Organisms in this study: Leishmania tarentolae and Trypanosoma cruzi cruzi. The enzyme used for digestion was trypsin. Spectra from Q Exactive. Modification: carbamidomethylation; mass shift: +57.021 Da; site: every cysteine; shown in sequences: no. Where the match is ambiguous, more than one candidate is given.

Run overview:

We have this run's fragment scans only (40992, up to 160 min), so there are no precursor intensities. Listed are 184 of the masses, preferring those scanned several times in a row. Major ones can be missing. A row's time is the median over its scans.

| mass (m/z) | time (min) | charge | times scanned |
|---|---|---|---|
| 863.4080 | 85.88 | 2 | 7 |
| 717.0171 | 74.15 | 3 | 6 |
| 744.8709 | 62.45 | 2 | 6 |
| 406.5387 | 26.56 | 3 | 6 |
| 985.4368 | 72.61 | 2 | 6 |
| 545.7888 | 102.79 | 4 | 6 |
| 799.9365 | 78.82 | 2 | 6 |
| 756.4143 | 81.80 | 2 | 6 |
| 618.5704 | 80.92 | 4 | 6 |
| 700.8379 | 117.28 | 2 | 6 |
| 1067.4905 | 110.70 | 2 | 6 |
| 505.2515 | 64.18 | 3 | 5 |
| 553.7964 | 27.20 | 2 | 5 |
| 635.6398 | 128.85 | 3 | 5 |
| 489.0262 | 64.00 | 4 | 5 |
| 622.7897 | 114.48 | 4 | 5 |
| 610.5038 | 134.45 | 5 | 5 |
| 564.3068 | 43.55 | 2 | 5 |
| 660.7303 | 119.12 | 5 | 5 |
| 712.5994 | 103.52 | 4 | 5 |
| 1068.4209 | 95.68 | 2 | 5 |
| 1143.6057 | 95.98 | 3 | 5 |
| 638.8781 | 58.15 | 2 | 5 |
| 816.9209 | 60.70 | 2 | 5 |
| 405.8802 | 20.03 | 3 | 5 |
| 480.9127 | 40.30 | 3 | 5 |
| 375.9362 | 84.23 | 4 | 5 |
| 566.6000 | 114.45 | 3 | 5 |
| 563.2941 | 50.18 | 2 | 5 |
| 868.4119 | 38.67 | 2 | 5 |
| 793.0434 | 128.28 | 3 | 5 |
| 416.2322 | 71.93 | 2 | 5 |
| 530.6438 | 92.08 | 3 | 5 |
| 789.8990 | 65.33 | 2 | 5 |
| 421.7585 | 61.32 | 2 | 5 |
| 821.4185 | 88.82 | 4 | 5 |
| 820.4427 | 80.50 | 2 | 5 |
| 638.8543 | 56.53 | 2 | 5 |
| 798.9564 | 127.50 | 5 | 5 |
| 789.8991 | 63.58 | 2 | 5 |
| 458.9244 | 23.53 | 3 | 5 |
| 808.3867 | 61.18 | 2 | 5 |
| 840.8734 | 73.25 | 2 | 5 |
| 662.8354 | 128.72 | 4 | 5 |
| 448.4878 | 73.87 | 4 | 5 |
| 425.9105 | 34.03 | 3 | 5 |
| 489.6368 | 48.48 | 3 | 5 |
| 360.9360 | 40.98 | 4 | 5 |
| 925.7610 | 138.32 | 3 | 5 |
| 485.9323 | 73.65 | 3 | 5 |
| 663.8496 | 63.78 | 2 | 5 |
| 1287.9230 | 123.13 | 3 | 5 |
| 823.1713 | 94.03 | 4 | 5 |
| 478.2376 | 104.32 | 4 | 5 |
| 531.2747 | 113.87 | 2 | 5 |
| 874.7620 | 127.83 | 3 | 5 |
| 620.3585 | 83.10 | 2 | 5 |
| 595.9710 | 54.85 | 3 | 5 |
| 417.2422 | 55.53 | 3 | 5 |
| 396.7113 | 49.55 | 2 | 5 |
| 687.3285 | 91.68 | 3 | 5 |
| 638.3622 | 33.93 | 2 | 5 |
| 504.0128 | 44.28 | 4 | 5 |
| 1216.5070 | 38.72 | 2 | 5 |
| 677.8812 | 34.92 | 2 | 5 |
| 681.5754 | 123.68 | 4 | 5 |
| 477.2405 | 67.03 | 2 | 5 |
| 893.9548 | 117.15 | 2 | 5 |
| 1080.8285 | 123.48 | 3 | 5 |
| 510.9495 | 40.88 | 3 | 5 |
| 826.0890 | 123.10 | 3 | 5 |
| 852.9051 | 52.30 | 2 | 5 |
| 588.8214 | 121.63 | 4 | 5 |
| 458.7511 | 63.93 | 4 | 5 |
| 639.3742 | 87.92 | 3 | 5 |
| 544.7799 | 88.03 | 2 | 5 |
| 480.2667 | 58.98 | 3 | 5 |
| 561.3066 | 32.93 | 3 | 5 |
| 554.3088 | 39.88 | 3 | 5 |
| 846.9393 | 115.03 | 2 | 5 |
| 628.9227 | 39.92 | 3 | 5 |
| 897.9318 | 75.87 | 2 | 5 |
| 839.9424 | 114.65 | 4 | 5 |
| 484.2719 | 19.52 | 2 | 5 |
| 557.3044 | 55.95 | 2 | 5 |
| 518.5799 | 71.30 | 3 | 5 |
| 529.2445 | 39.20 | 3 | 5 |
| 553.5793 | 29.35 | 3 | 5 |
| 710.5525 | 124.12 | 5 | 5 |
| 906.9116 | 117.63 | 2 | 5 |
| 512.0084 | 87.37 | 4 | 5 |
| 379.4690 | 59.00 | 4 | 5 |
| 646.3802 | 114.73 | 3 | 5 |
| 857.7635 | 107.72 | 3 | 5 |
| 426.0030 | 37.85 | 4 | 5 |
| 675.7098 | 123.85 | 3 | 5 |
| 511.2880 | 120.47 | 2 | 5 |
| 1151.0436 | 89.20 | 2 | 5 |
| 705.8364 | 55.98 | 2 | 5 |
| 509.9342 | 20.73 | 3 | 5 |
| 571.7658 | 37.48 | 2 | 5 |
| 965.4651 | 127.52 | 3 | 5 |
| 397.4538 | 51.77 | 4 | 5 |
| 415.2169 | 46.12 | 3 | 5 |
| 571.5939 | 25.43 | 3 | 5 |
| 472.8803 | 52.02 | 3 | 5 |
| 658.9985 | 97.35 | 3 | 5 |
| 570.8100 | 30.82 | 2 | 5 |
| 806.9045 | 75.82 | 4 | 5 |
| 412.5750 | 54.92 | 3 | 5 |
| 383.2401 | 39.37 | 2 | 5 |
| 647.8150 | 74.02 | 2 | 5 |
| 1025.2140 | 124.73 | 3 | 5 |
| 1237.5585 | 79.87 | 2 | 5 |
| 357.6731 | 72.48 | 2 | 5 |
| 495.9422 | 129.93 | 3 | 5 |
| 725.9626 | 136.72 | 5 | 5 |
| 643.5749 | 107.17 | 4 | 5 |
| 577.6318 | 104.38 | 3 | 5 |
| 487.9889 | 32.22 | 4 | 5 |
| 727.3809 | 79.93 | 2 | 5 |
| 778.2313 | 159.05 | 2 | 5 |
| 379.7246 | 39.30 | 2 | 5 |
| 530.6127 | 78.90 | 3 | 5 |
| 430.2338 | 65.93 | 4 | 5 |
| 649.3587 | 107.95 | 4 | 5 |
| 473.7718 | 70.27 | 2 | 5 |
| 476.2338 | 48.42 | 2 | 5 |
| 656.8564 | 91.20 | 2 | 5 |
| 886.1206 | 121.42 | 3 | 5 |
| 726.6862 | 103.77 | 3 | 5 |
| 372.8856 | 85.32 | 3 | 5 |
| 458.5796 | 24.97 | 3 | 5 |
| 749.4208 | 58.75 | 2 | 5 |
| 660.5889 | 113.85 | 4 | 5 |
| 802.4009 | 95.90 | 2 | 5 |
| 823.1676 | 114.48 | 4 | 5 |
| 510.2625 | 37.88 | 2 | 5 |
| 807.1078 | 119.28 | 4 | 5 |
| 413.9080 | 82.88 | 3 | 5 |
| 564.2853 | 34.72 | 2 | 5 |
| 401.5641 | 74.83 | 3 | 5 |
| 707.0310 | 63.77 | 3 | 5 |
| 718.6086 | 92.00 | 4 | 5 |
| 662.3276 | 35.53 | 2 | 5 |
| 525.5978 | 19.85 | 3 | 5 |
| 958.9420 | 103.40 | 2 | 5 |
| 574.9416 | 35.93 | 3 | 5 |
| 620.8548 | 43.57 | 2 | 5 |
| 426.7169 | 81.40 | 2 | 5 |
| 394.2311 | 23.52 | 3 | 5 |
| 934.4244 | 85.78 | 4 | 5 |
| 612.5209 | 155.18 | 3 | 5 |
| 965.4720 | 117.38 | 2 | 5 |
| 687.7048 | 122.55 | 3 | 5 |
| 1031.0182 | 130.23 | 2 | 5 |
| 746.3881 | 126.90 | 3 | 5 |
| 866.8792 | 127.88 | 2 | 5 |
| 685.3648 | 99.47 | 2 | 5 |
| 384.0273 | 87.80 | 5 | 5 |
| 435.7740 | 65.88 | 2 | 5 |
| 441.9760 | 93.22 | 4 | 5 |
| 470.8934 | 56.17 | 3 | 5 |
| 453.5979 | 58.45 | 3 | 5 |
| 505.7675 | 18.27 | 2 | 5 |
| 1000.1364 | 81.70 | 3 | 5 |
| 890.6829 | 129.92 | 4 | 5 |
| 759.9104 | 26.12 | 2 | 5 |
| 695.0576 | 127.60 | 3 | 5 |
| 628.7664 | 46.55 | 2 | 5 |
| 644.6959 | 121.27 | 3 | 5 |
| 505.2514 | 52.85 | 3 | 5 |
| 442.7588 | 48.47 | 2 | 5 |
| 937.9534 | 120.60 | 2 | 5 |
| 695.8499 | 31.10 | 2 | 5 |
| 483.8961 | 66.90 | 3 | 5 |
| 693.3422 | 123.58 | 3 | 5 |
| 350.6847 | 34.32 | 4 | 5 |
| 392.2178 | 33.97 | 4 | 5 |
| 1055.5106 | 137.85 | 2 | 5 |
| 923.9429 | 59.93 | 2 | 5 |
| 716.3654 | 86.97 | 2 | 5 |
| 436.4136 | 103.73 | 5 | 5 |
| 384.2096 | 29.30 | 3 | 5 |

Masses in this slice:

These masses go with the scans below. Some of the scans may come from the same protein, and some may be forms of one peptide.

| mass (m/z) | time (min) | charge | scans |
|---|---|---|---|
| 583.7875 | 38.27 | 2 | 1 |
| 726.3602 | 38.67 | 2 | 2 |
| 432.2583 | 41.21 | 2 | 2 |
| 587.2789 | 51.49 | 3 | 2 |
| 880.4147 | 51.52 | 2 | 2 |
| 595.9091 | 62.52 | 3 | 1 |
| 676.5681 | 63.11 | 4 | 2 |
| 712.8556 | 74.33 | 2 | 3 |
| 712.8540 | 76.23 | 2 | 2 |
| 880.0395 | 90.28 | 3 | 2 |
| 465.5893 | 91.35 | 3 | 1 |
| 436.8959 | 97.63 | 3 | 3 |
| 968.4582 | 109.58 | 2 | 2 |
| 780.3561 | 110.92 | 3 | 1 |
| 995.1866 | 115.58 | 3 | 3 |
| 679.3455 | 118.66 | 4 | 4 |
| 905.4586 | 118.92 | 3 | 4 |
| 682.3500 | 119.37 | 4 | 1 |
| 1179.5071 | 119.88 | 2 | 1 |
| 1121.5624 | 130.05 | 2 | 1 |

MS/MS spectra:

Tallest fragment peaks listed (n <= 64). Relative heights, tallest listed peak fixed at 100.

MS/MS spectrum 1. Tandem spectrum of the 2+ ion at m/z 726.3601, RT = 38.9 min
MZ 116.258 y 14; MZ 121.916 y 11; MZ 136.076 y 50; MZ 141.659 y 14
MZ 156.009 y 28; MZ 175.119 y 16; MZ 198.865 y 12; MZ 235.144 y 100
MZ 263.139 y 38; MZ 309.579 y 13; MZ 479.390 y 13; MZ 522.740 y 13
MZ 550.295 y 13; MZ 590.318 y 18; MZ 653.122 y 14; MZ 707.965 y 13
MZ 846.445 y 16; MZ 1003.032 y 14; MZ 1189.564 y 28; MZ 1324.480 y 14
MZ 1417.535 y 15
Possible identities:
  YVEDVQQSAKER (90%)
Matched peaks: 136.076 (immonium Y); 175.119 (y1); 235.144 (a2); 263.139 (b2); 590.318 (y5); 846.445 (y7); 1189.564 (y10)

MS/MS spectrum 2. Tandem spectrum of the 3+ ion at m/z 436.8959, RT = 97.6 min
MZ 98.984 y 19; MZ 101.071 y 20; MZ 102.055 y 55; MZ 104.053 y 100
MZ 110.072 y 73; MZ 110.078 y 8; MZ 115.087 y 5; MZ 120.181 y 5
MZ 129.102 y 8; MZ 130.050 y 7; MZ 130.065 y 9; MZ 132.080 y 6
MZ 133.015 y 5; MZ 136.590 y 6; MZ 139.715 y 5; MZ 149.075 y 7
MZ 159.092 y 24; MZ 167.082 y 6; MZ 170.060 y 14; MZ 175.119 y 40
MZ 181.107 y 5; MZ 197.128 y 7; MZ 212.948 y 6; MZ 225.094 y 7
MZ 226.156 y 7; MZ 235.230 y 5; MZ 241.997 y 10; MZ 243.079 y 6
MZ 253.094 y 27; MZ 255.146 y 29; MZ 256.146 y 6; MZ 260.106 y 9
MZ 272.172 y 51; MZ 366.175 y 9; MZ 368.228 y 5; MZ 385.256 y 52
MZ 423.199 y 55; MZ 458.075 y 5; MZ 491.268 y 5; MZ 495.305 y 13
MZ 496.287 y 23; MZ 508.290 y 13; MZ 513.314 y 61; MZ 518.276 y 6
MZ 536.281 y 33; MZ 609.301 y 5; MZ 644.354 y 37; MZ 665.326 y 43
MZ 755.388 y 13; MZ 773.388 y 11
Possible identities:
  HDLGLEMQLPR (99%)
Matched peaks: 101.071 (immonium Q); 102.055 (immonium E); 104.053 (immonium M); 110.072 (immonium H); 136.590 (y2 2+); 175.119 (y1); 253.094 (b2); 255.146 (y2-NH3); 260.106 (int MQ); 272.172 (y2); 366.175 (b3); 368.228 (y3-NH3); 385.256 (y3); 423.199 (b4); 495.305 (y4-H2O); 496.287 (y4-NH3); 508.290 (a5); 513.314 (y4); 518.276 (b5-H2O); 536.281 (b5); 644.354 (y5); 665.326 (b6); 755.388 (y6-H2O)

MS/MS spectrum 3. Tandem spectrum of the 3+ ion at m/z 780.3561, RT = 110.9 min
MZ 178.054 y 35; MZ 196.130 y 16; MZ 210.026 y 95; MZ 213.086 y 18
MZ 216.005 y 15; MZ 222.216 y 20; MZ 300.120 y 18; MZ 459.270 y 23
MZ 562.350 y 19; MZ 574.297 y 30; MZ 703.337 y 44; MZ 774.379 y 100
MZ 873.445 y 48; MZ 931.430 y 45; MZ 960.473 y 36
Possible identities:
  RAECIDSVTESMSVAEDAAAAR (90%)
Matched peaks: 459.270 (y5); 574.297 (y6); 703.337 (y7); 774.379 (y8); 873.445 (y9); 931.430 (b8); 960.473 (y10)

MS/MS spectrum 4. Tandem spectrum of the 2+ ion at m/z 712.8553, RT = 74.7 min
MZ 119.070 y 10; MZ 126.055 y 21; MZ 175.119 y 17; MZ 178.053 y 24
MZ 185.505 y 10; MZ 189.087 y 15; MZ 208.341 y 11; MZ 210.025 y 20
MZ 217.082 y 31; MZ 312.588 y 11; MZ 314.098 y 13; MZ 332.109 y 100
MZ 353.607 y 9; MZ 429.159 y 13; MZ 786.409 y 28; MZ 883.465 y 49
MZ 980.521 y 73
Possible identities:
  SEDLPPPSLNAER (99%)
Matched peaks: 175.119 (y1); 189.087 (a2); 217.082 (b2); 314.098 (b3-H2O); 332.109 (b3); 786.409 (y7); 883.465 (y8); 980.521 (y9)

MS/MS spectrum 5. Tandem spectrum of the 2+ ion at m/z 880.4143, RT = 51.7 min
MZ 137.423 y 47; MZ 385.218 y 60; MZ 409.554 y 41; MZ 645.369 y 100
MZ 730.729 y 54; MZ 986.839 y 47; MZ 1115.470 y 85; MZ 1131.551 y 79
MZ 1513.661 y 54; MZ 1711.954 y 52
Possible identities:
  RIDEDEGGGADAVTAQR (60%)
  something unlisted (40%)
Matched peaks: 385.218 (b3); 645.369 (y6); 1115.470 (b11); 1131.551 (y12)

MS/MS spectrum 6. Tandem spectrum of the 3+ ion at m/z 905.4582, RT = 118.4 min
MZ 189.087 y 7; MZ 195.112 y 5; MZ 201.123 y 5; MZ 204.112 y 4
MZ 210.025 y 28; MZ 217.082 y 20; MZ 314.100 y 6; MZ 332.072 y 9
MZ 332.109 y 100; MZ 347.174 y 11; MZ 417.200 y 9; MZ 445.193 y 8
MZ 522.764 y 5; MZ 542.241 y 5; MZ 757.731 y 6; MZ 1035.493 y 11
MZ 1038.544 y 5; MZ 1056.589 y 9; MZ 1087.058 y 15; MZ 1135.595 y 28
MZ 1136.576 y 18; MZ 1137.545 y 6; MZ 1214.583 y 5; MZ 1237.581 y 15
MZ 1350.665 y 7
Possible identities:
  SEDLPPPSLNAERHDLGLEMQLPR (90%)
Matched peaks: 189.087 (a2); 195.112 (int PP); 201.123 (int SL); 217.082 (b2); 314.100 (b3-H2O); 332.109 (b3); 417.200 (a4); 445.193 (b4); 542.241 (b5); 1038.544 (y18 2+); 1056.589 (y9); 1087.058 (y19 2+); 1135.595 (y20 2+)

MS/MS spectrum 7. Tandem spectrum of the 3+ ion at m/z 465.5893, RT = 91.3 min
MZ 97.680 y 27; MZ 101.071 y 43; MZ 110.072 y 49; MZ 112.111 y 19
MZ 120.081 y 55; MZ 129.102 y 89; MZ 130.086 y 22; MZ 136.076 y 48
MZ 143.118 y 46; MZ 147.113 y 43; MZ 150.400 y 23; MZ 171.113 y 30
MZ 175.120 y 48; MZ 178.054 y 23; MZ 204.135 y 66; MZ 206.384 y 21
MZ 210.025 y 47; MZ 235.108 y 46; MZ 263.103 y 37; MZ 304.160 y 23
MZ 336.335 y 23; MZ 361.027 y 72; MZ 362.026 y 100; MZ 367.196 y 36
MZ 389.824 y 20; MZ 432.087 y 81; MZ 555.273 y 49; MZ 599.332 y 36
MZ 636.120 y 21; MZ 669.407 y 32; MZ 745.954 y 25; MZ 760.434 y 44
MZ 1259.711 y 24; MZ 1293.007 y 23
Possible identities:
  KLLDELQSTYGK (90%)
Matched peaks: 101.071 (immonium Q); 129.102 (y1-H2O); 130.086 (y1-NH3); 136.076 (immonium Y); 147.113 (y1); 204.135 (y2); 367.196 (y3); 555.273 (y5); 599.332 (b5)

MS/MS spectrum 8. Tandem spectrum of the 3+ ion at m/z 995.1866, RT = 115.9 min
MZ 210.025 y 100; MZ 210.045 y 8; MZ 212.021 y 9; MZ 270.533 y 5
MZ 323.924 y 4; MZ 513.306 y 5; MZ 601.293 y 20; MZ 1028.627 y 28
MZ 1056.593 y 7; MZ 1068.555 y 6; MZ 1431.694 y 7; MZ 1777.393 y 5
Possible identities:
  IRSEDLPPPSLNAERHDLGLEMQLPR (60%)
  something unlisted (40%)
Matched peaks: 513.306 (y4); 601.293 (b5); 1056.593 (y9)

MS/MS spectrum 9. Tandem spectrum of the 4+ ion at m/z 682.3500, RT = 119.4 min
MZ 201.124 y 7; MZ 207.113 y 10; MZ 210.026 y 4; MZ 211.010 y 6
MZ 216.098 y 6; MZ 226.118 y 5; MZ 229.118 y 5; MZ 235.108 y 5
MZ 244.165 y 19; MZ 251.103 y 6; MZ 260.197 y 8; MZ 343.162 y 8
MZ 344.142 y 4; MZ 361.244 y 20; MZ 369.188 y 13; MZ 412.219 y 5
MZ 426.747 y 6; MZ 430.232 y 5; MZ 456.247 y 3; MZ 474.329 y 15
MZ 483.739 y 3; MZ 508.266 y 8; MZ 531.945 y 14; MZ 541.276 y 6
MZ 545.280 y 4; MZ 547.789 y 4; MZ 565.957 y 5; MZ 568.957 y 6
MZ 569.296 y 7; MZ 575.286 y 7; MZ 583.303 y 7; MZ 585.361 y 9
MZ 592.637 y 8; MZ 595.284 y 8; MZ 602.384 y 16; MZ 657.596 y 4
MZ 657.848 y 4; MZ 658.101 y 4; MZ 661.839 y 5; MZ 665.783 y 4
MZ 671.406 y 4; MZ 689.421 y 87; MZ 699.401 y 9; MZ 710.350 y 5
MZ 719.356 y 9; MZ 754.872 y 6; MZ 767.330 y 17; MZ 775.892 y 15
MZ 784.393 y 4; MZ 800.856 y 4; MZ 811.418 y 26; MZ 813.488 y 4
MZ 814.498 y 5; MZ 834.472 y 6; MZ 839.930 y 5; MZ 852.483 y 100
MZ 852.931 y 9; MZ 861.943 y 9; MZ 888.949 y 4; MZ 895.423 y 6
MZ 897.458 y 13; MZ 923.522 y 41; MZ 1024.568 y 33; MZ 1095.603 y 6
Possible identities: unidentified

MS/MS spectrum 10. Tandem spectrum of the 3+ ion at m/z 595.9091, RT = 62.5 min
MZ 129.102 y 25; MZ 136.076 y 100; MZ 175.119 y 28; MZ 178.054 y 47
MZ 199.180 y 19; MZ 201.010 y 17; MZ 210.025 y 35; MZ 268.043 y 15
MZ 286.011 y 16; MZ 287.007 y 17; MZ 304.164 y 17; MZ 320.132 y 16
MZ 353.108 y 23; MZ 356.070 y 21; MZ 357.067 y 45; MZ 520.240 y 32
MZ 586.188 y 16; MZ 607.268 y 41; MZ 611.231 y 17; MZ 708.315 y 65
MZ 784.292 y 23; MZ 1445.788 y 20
Possible identities:
  SSPHMDEYMTSSEER (90%)
Matched peaks: 136.076 (immonium Y); 175.119 (y1); 304.164 (y2); 520.240 (y4); 607.268 (y5); 708.315 (y6); 784.292 (b7)

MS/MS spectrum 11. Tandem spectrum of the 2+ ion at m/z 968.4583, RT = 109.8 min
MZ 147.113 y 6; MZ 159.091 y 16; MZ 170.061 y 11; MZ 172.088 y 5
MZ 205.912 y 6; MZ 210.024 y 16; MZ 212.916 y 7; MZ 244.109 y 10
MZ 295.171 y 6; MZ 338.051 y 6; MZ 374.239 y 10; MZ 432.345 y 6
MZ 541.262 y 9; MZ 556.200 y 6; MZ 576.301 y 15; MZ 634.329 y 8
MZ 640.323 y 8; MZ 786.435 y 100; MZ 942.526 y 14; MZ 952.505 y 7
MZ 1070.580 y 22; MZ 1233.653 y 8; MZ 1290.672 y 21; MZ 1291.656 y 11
Possible identities: no peptide assigned

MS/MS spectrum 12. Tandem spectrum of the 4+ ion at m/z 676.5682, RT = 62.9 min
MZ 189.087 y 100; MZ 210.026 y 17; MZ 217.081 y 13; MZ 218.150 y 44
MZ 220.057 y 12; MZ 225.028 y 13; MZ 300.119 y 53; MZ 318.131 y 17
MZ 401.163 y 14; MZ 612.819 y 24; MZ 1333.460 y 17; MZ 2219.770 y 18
Possible identities:
  TSETGSSGVERESGDDRPKESFFAK (60%)
  something unlisted (40%)
Matched peaks: 189.087 (b2); 217.081 (int SE); 218.150 (y2); 300.119 (b3-H2O); 318.131 (b3); 401.163 (b4-H2O); 612.819 (y10 2+)

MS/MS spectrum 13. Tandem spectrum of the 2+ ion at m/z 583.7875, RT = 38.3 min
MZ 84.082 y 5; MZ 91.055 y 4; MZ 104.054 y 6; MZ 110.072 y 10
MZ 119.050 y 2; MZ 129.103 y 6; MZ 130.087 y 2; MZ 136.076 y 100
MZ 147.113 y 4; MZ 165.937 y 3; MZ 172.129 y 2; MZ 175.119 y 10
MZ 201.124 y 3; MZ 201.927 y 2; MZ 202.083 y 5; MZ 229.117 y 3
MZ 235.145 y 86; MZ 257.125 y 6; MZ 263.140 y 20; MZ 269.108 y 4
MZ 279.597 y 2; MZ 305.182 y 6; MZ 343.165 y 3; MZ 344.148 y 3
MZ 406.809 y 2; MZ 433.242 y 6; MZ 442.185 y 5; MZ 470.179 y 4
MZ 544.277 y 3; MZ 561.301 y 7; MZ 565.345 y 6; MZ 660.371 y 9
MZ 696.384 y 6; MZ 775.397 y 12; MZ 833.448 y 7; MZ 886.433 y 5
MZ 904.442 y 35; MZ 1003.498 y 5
Possible identities:
  YVEDVQQSAK (99%)
Matched peaks: 84.082 (immonium K-NH3); 129.103 (y1-H2O); 130.087 (y1-NH3); 136.076 (immonium Y); 147.113 (y1); 201.124 (y2-NH3); 229.117 (int VE); 235.145 (a2); 257.125 (int QQ); 263.140 (b2); 305.182 (y3); 343.165 (int DVQ); 344.148 (int VED); 433.242 (y4); 544.277 (y5-NH3); 561.301 (y5); 660.371 (y6); 775.397 (y7); 886.433 (y8-H2O); 904.442 (y8)
Probable co-eluting peptide: GGSMHMYKVR/2 at m/z 583.28, with 175.119 (y1); 202.083 (b3); 565.345 (y4); 696.384 (y5); 833.448 (y6)

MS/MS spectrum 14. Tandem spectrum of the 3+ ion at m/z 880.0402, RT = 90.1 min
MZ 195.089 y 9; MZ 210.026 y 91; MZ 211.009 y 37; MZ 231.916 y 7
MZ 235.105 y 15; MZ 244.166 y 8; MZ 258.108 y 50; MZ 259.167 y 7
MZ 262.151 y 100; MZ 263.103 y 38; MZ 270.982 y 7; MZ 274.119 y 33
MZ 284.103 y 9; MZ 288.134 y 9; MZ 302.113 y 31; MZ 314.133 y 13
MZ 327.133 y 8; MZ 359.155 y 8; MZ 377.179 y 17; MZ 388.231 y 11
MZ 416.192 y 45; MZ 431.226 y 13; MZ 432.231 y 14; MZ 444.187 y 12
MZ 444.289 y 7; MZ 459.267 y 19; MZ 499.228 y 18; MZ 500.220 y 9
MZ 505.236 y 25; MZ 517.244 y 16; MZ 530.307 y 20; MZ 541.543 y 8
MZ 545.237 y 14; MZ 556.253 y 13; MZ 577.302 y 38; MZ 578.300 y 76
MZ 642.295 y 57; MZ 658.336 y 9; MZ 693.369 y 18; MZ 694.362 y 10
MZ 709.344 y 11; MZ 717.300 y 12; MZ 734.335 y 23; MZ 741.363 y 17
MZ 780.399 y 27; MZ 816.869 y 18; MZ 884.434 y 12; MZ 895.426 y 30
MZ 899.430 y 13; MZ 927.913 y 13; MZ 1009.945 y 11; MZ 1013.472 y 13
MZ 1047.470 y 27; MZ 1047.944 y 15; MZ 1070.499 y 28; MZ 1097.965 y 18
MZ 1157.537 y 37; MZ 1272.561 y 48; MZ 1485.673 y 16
Possible identities:
  AADWTSDGSDFGGVDSGGGSAVHQDSR (99%)
Matched peaks: 258.108 (b3); 262.151 (y2); 359.155 (int GVDS); 377.179 (y3); 416.192 (a4); 444.187 (b4); 505.236 (y4); 517.244 (a5); 545.237 (b5); 642.295 (y5); 734.335 (y16-H2O 2+); 741.363 (y6); 816.869 (y17 2+); 899.430 (y8); 1013.472 (y10); 1070.499 (y11); 1097.965 (y23 2+); 1157.537 (y12); 1272.561 (y13); 1485.673 (y16)

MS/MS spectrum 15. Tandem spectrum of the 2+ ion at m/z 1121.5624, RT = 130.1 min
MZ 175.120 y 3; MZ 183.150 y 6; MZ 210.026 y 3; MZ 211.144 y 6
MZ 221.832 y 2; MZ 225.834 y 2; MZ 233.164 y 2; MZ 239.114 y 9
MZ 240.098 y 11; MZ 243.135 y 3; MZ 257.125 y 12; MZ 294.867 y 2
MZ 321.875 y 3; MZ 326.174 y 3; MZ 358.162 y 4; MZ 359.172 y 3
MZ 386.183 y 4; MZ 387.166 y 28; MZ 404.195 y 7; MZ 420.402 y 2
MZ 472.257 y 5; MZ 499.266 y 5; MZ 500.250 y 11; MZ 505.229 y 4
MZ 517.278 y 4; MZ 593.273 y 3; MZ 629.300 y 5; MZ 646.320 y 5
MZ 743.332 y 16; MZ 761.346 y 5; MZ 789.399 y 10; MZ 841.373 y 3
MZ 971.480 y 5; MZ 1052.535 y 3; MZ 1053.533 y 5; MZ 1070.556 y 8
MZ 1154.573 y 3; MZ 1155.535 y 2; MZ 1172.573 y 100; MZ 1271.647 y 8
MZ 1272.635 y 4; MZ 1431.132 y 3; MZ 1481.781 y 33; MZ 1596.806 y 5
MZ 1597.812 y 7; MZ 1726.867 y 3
Possible identities:
  QQFLEDPLVPGTQPVSEAMR (99%)
Matched peaks: 175.120 (y1); 183.150 (int PL-CO); 211.144 (int PL); 239.114 (b2-H2O); 240.098 (b2-NH3); 243.135 (int LE); 257.125 (b2); 326.174 (int DPL); 358.162 (int LED); 386.183 (b3-H2O); 387.166 (b3-NH3); 404.195 (b3); 499.266 (b4-H2O); 500.250 (b4-NH3); 505.229 (int FLED); 517.278 (b4); 593.273 (y5); 629.300 (b5-NH3); 646.320 (b5); 743.332 (b6-H2O); 761.346 (b6); 789.399 (y7); 841.373 (b7-NH3); 971.480 (b8); 1052.535 (b9-H2O); 1053.533 (b9-NH3); 1070.556 (b9); 1154.573 (y11-H2O); 1172.573 (y11); 1271.647 (y12); 1481.781 (y14); 1596.806 (y15); 1597.812 (y15 iso1)

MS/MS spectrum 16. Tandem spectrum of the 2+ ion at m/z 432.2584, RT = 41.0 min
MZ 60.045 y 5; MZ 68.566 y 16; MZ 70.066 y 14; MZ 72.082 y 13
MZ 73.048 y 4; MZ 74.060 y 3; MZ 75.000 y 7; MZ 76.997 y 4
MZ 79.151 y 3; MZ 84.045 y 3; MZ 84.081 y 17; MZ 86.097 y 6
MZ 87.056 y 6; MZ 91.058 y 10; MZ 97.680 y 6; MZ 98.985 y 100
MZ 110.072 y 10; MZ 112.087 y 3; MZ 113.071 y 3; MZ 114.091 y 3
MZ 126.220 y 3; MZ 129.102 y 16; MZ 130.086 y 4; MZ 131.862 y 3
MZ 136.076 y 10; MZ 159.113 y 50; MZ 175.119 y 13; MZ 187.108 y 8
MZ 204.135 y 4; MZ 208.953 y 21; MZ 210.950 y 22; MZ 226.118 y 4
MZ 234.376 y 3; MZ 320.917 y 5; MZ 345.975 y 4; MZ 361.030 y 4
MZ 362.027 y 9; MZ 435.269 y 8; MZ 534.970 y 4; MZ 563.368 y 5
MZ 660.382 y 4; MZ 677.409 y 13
Possible identities:
  SVNKFLR (95%)
Matched peaks: 60.045 (a1); 72.082 (immonium V); 84.081 (immonium K-NH3); 86.097 (immonium L/I); 87.056 (immonium N); 112.087 (immonium R-NH3); 159.113 (a2); 175.119 (y1); 187.108 (b2); 435.269 (y3); 563.368 (y4); 660.382 (y5-NH3); 677.409 (y5)

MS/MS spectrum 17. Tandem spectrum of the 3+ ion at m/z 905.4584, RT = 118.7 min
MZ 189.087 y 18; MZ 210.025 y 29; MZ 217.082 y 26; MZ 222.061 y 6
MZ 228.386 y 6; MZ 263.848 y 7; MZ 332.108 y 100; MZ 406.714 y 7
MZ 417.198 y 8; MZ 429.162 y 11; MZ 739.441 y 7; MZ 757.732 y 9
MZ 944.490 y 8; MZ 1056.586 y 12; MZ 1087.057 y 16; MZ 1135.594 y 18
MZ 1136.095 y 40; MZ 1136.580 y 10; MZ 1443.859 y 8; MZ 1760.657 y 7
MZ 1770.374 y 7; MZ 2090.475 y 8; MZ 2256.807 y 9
The same precursor as scan 6 and at about the same time. The peaks in common include that scan's b2, b3, y9, y19 2+ and y20 2+.
Possible identities:
  SEDLPPPSLNAERHDLGLEMQLPR (60%)
  something unlisted (40%)
Matched peaks: 189.087 (a2); 217.082 (b2); 332.108 (b3); 1056.586 (y9); 1087.057 (y19 2+); 1135.594 (y20 2+); 1136.095 (y20 2+ iso1)

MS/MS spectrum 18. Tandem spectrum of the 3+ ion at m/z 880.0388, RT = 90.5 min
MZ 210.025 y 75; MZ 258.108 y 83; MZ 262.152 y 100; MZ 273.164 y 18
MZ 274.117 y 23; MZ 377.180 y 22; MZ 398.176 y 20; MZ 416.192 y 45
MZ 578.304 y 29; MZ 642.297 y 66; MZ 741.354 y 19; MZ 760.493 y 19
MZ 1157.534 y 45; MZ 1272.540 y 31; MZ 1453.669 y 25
Same precursor as scan 14 and at about the same time. Recurring here: that scan's b3, y2, y3, y5 and y12.
Possible identities:
  AADWTSDGSDFGGVDSGGGSAVHQDSR (90%)
Matched peaks: 258.108 (b3); 262.152 (y2); 377.180 (y3); 642.297 (y5); 1157.534 (y12)

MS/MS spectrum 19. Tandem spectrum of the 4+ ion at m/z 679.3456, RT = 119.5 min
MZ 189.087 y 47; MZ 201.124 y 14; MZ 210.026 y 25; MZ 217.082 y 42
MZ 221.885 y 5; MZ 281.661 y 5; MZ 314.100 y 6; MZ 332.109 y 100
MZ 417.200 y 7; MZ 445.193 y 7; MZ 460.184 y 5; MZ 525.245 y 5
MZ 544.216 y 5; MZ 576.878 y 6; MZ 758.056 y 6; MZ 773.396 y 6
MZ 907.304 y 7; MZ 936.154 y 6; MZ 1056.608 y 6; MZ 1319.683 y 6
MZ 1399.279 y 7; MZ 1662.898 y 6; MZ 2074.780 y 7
Same neutral mass as scan 6, in a different charge state. Recurring here: that scan's b2, b3 and b4.
Possible identities:
  SEDLPPPSLNAERHDLGLEMQLPR (60%)
  something unlisted (40%)
Matched peaks: 189.087 (a2); 201.124 (int SL); 217.082 (b2); 314.100 (b3-H2O); 332.109 (b3); 417.200 (a4); 445.193 (b4); 773.396 (y6)

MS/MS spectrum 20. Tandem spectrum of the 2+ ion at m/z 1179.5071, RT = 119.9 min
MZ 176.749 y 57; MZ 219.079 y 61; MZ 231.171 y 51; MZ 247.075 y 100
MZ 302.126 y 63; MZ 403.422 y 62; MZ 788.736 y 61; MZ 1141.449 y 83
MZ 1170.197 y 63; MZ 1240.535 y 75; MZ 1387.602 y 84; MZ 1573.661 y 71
Possible identities:
  DMVEPGGVDAFVNNDCTYAQR (90%)
Matched peaks: 219.079 (a2); 247.075 (b2); 1141.449 (y9); 1240.535 (y10); 1387.602 (y11); 1573.661 (y13)

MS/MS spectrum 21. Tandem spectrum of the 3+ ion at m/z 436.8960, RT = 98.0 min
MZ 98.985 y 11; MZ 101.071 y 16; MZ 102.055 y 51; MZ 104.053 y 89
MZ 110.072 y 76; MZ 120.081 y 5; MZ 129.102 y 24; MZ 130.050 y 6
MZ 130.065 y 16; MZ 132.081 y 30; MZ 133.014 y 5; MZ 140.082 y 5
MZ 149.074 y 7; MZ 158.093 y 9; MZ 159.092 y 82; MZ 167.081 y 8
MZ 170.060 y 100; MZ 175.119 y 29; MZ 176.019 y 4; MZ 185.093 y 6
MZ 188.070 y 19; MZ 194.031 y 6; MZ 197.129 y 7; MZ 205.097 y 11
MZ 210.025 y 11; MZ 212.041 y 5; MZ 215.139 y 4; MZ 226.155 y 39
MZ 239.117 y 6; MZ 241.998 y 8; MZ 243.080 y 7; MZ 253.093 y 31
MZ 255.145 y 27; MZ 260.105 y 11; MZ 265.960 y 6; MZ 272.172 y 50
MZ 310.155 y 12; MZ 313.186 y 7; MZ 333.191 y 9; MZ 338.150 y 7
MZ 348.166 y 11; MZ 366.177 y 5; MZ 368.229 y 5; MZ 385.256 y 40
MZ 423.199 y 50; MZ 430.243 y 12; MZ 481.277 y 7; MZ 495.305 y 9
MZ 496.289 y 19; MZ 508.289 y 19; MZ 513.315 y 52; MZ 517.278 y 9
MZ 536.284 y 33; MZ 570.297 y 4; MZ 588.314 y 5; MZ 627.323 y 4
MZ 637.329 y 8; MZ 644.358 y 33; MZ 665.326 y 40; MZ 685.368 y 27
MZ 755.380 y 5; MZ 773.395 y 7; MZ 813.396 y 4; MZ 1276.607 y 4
The same precursor as scan 2 and at about the same time. Shared peaks include that scan's b4, b5, b6, y1, y2, y3, y4 and y5.
Possible identities:
  HDLGLEMQLPR (99%)
Matched peaks: 101.071 (immonium Q); 102.055 (immonium E); 104.053 (immonium M); 110.072 (immonium H); 158.093 (y1-NH3); 175.119 (y1); 253.093 (b2); 255.145 (y2-NH3); 260.105 (int MQ); 272.172 (y2); 348.166 (b3-H2O); 366.177 (b3); 368.229 (y3-NH3); 385.256 (y3); 423.199 (b4); 495.305 (y4-H2O); 496.289 (y4-NH3); 508.289 (a5); 513.315 (y4); 536.284 (b5); 627.323 (y5-NH3); 637.329 (a6); 644.358 (y5); 665.326 (b6); 755.380 (y6-H2O); 773.395 (y6)

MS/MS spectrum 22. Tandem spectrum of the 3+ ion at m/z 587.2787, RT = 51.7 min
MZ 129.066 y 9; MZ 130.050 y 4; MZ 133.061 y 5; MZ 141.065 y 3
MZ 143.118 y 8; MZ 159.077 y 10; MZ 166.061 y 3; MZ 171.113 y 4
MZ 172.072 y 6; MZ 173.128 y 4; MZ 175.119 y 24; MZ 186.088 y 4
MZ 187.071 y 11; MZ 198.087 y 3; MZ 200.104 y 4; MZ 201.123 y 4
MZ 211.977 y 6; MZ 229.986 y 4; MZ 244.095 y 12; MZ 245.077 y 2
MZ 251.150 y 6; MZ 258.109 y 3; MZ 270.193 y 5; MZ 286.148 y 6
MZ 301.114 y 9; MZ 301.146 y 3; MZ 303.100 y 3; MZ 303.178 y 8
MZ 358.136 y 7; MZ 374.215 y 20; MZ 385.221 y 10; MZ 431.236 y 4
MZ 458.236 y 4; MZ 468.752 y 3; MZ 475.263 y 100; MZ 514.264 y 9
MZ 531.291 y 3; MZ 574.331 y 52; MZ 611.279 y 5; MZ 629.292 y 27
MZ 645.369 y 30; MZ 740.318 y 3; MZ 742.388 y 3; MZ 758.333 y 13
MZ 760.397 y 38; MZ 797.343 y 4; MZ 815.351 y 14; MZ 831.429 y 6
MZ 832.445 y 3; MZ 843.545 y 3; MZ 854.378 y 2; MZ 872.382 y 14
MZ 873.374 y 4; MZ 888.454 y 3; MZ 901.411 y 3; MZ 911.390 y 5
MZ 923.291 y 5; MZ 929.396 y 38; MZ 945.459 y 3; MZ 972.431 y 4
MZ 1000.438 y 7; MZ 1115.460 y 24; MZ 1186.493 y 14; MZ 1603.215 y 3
Possible identities:
  RIDEDEGGGADAVTAQR (99%)
Matched peaks: 129.066 (int GA); 143.118 (int AV-CO); 159.077 (int EG-CO); 171.113 (int AV); 172.072 (int GGG); 173.128 (int VT-CO); 175.119 (y1); 186.088 (int GGA); 187.071 (int EG); 200.104 (int AQ); 201.123 (int VT); 244.095 (int EGG); 245.077 (int DE); 258.109 (int ADA); 270.193 (b2); 286.148 (y2-NH3); 301.114 (int EGGG); 303.178 (y2); 374.215 (y3); 385.221 (b3); 458.236 (y4-NH3); 475.263 (y4); 514.264 (b4); 574.331 (y5); 611.279 (b5-H2O); 629.292 (b5); 645.369 (y6); 740.318 (b6-H2O); 742.388 (y7-H2O); 758.333 (b6); 760.397 (y7); 797.343 (b7-H2O); 815.351 (b7); 831.429 (y8); 872.382 (b8); 888.454 (y9); 911.390 (b9-H2O); 929.396 (b9); 1000.438 (b10); 1115.460 (b11); 1186.493 (b12)

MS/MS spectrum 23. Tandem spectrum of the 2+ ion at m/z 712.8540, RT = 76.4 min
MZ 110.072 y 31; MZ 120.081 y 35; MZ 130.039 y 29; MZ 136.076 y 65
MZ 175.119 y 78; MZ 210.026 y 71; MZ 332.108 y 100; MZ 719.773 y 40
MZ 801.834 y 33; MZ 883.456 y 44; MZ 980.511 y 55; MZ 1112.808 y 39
Same precursor as scan 4, but 2 min later. Recurring here: scan 4's b3, y1, y8 and y9.
Possible identities:
  SEDLPPPSLNAER (90%)
Matched peaks: 175.119 (y1); 332.108 (b3); 883.456 (y8); 980.511 (y9)

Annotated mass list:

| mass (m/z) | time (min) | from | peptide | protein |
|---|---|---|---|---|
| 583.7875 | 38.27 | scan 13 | YVEDVQQSAK | DUF4460 domain-containing protein (A0A640KJ79) |
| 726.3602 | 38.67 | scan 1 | YVEDVQQSAKER | DUF4460 domain-containing protein (A0A640KJ79) |
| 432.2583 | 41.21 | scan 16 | SVNKFLR | DUF4460 domain-containing protein (A0A640KJ79) |
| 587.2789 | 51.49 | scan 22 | RIDEDEGGGADAVTAQR | DUF4460 domain-containing protein (A0A640KJ79) |
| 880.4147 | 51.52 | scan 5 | RIDEDEGGGADAVTAQR (uncertain) | DUF4460 domain-containing protein (A0A640KJ79), if the peptide is right |
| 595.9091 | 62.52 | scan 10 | SSPHMDEYMTSSEER | DUF4460 domain-containing protein (A0A640KJ79) |
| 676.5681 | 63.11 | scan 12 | TSETGSSGVERESGDDRPKESFFAK (uncertain) | DUF4460 domain-containing protein (A0A640KJ79), if the peptide is right |
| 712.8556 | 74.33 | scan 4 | SEDLPPPSLNAER | Uncharacterized protein (A0A640KEZ5) |
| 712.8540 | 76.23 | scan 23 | SEDLPPPSLNAER | Uncharacterized protein (A0A640KEZ5) |
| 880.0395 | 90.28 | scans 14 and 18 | AADWTSDGSDFGGVDSGGGSAVHQDSR | DUF4460 domain-containing protein (A0A640KJ79) |
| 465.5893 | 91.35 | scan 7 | KLLDELQSTYGK | DUF4460 domain-containing protein (A0A640KJ79) |
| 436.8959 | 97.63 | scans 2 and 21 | HDLGLEMQLPR | Uncharacterized protein (A0A640KEZ5) |
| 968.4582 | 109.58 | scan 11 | unlabelled | - |
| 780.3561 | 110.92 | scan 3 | RAECIDSVTESMSVAEDAAAAR | DUF4460 domain-containing protein (A0A640KJ79) |
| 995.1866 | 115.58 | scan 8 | IRSEDLPPPSLNAERHDLGLEMQLPR (uncertain) | Uncharacterized protein (A0A640KEZ5), if the peptide is right |
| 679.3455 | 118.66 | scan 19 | SEDLPPPSLNAERHDLGLEMQLPR (uncertain) | Uncharacterized protein (A0A640KEZ5), if the peptide is right |
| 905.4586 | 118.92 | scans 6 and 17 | SEDLPPPSLNAERHDLGLEMQLPR | Uncharacterized protein (A0A640KEZ5) |
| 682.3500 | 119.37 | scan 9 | unlabelled | - |
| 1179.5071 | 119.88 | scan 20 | DMVEPGGVDAFVNNDCTYAQR | DUF4460 domain-containing protein (A0A640KJ79) |
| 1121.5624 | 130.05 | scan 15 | QQFLEDPLVPGTQPVSEAMR | DUF4460 domain-containing protein (A0A640KJ79) |

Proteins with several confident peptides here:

- Scans 1, 3, 7, 10, 13, 14, 15, 16, 18, 20 and 22: 10 peptides of DUF4460 domain-containing protein (LtaPh_2619800, A0A640KJ79). These scans cover residues 70-86, 119-145, 172-178, 183-204, 456-476, 529-540, 585-604, 610-624 and 690-701 of its 739 residues. Scans 5 and 12 may belong here too.
- Scans 2, 4, 6, 21 and 23: 3 peptides of Uncharacterized protein (LtaPh_1911500, A0A640KEZ5). These scans cover residues 67-90 of its 150 residues. Scans 8, 17 and 19 may belong here too.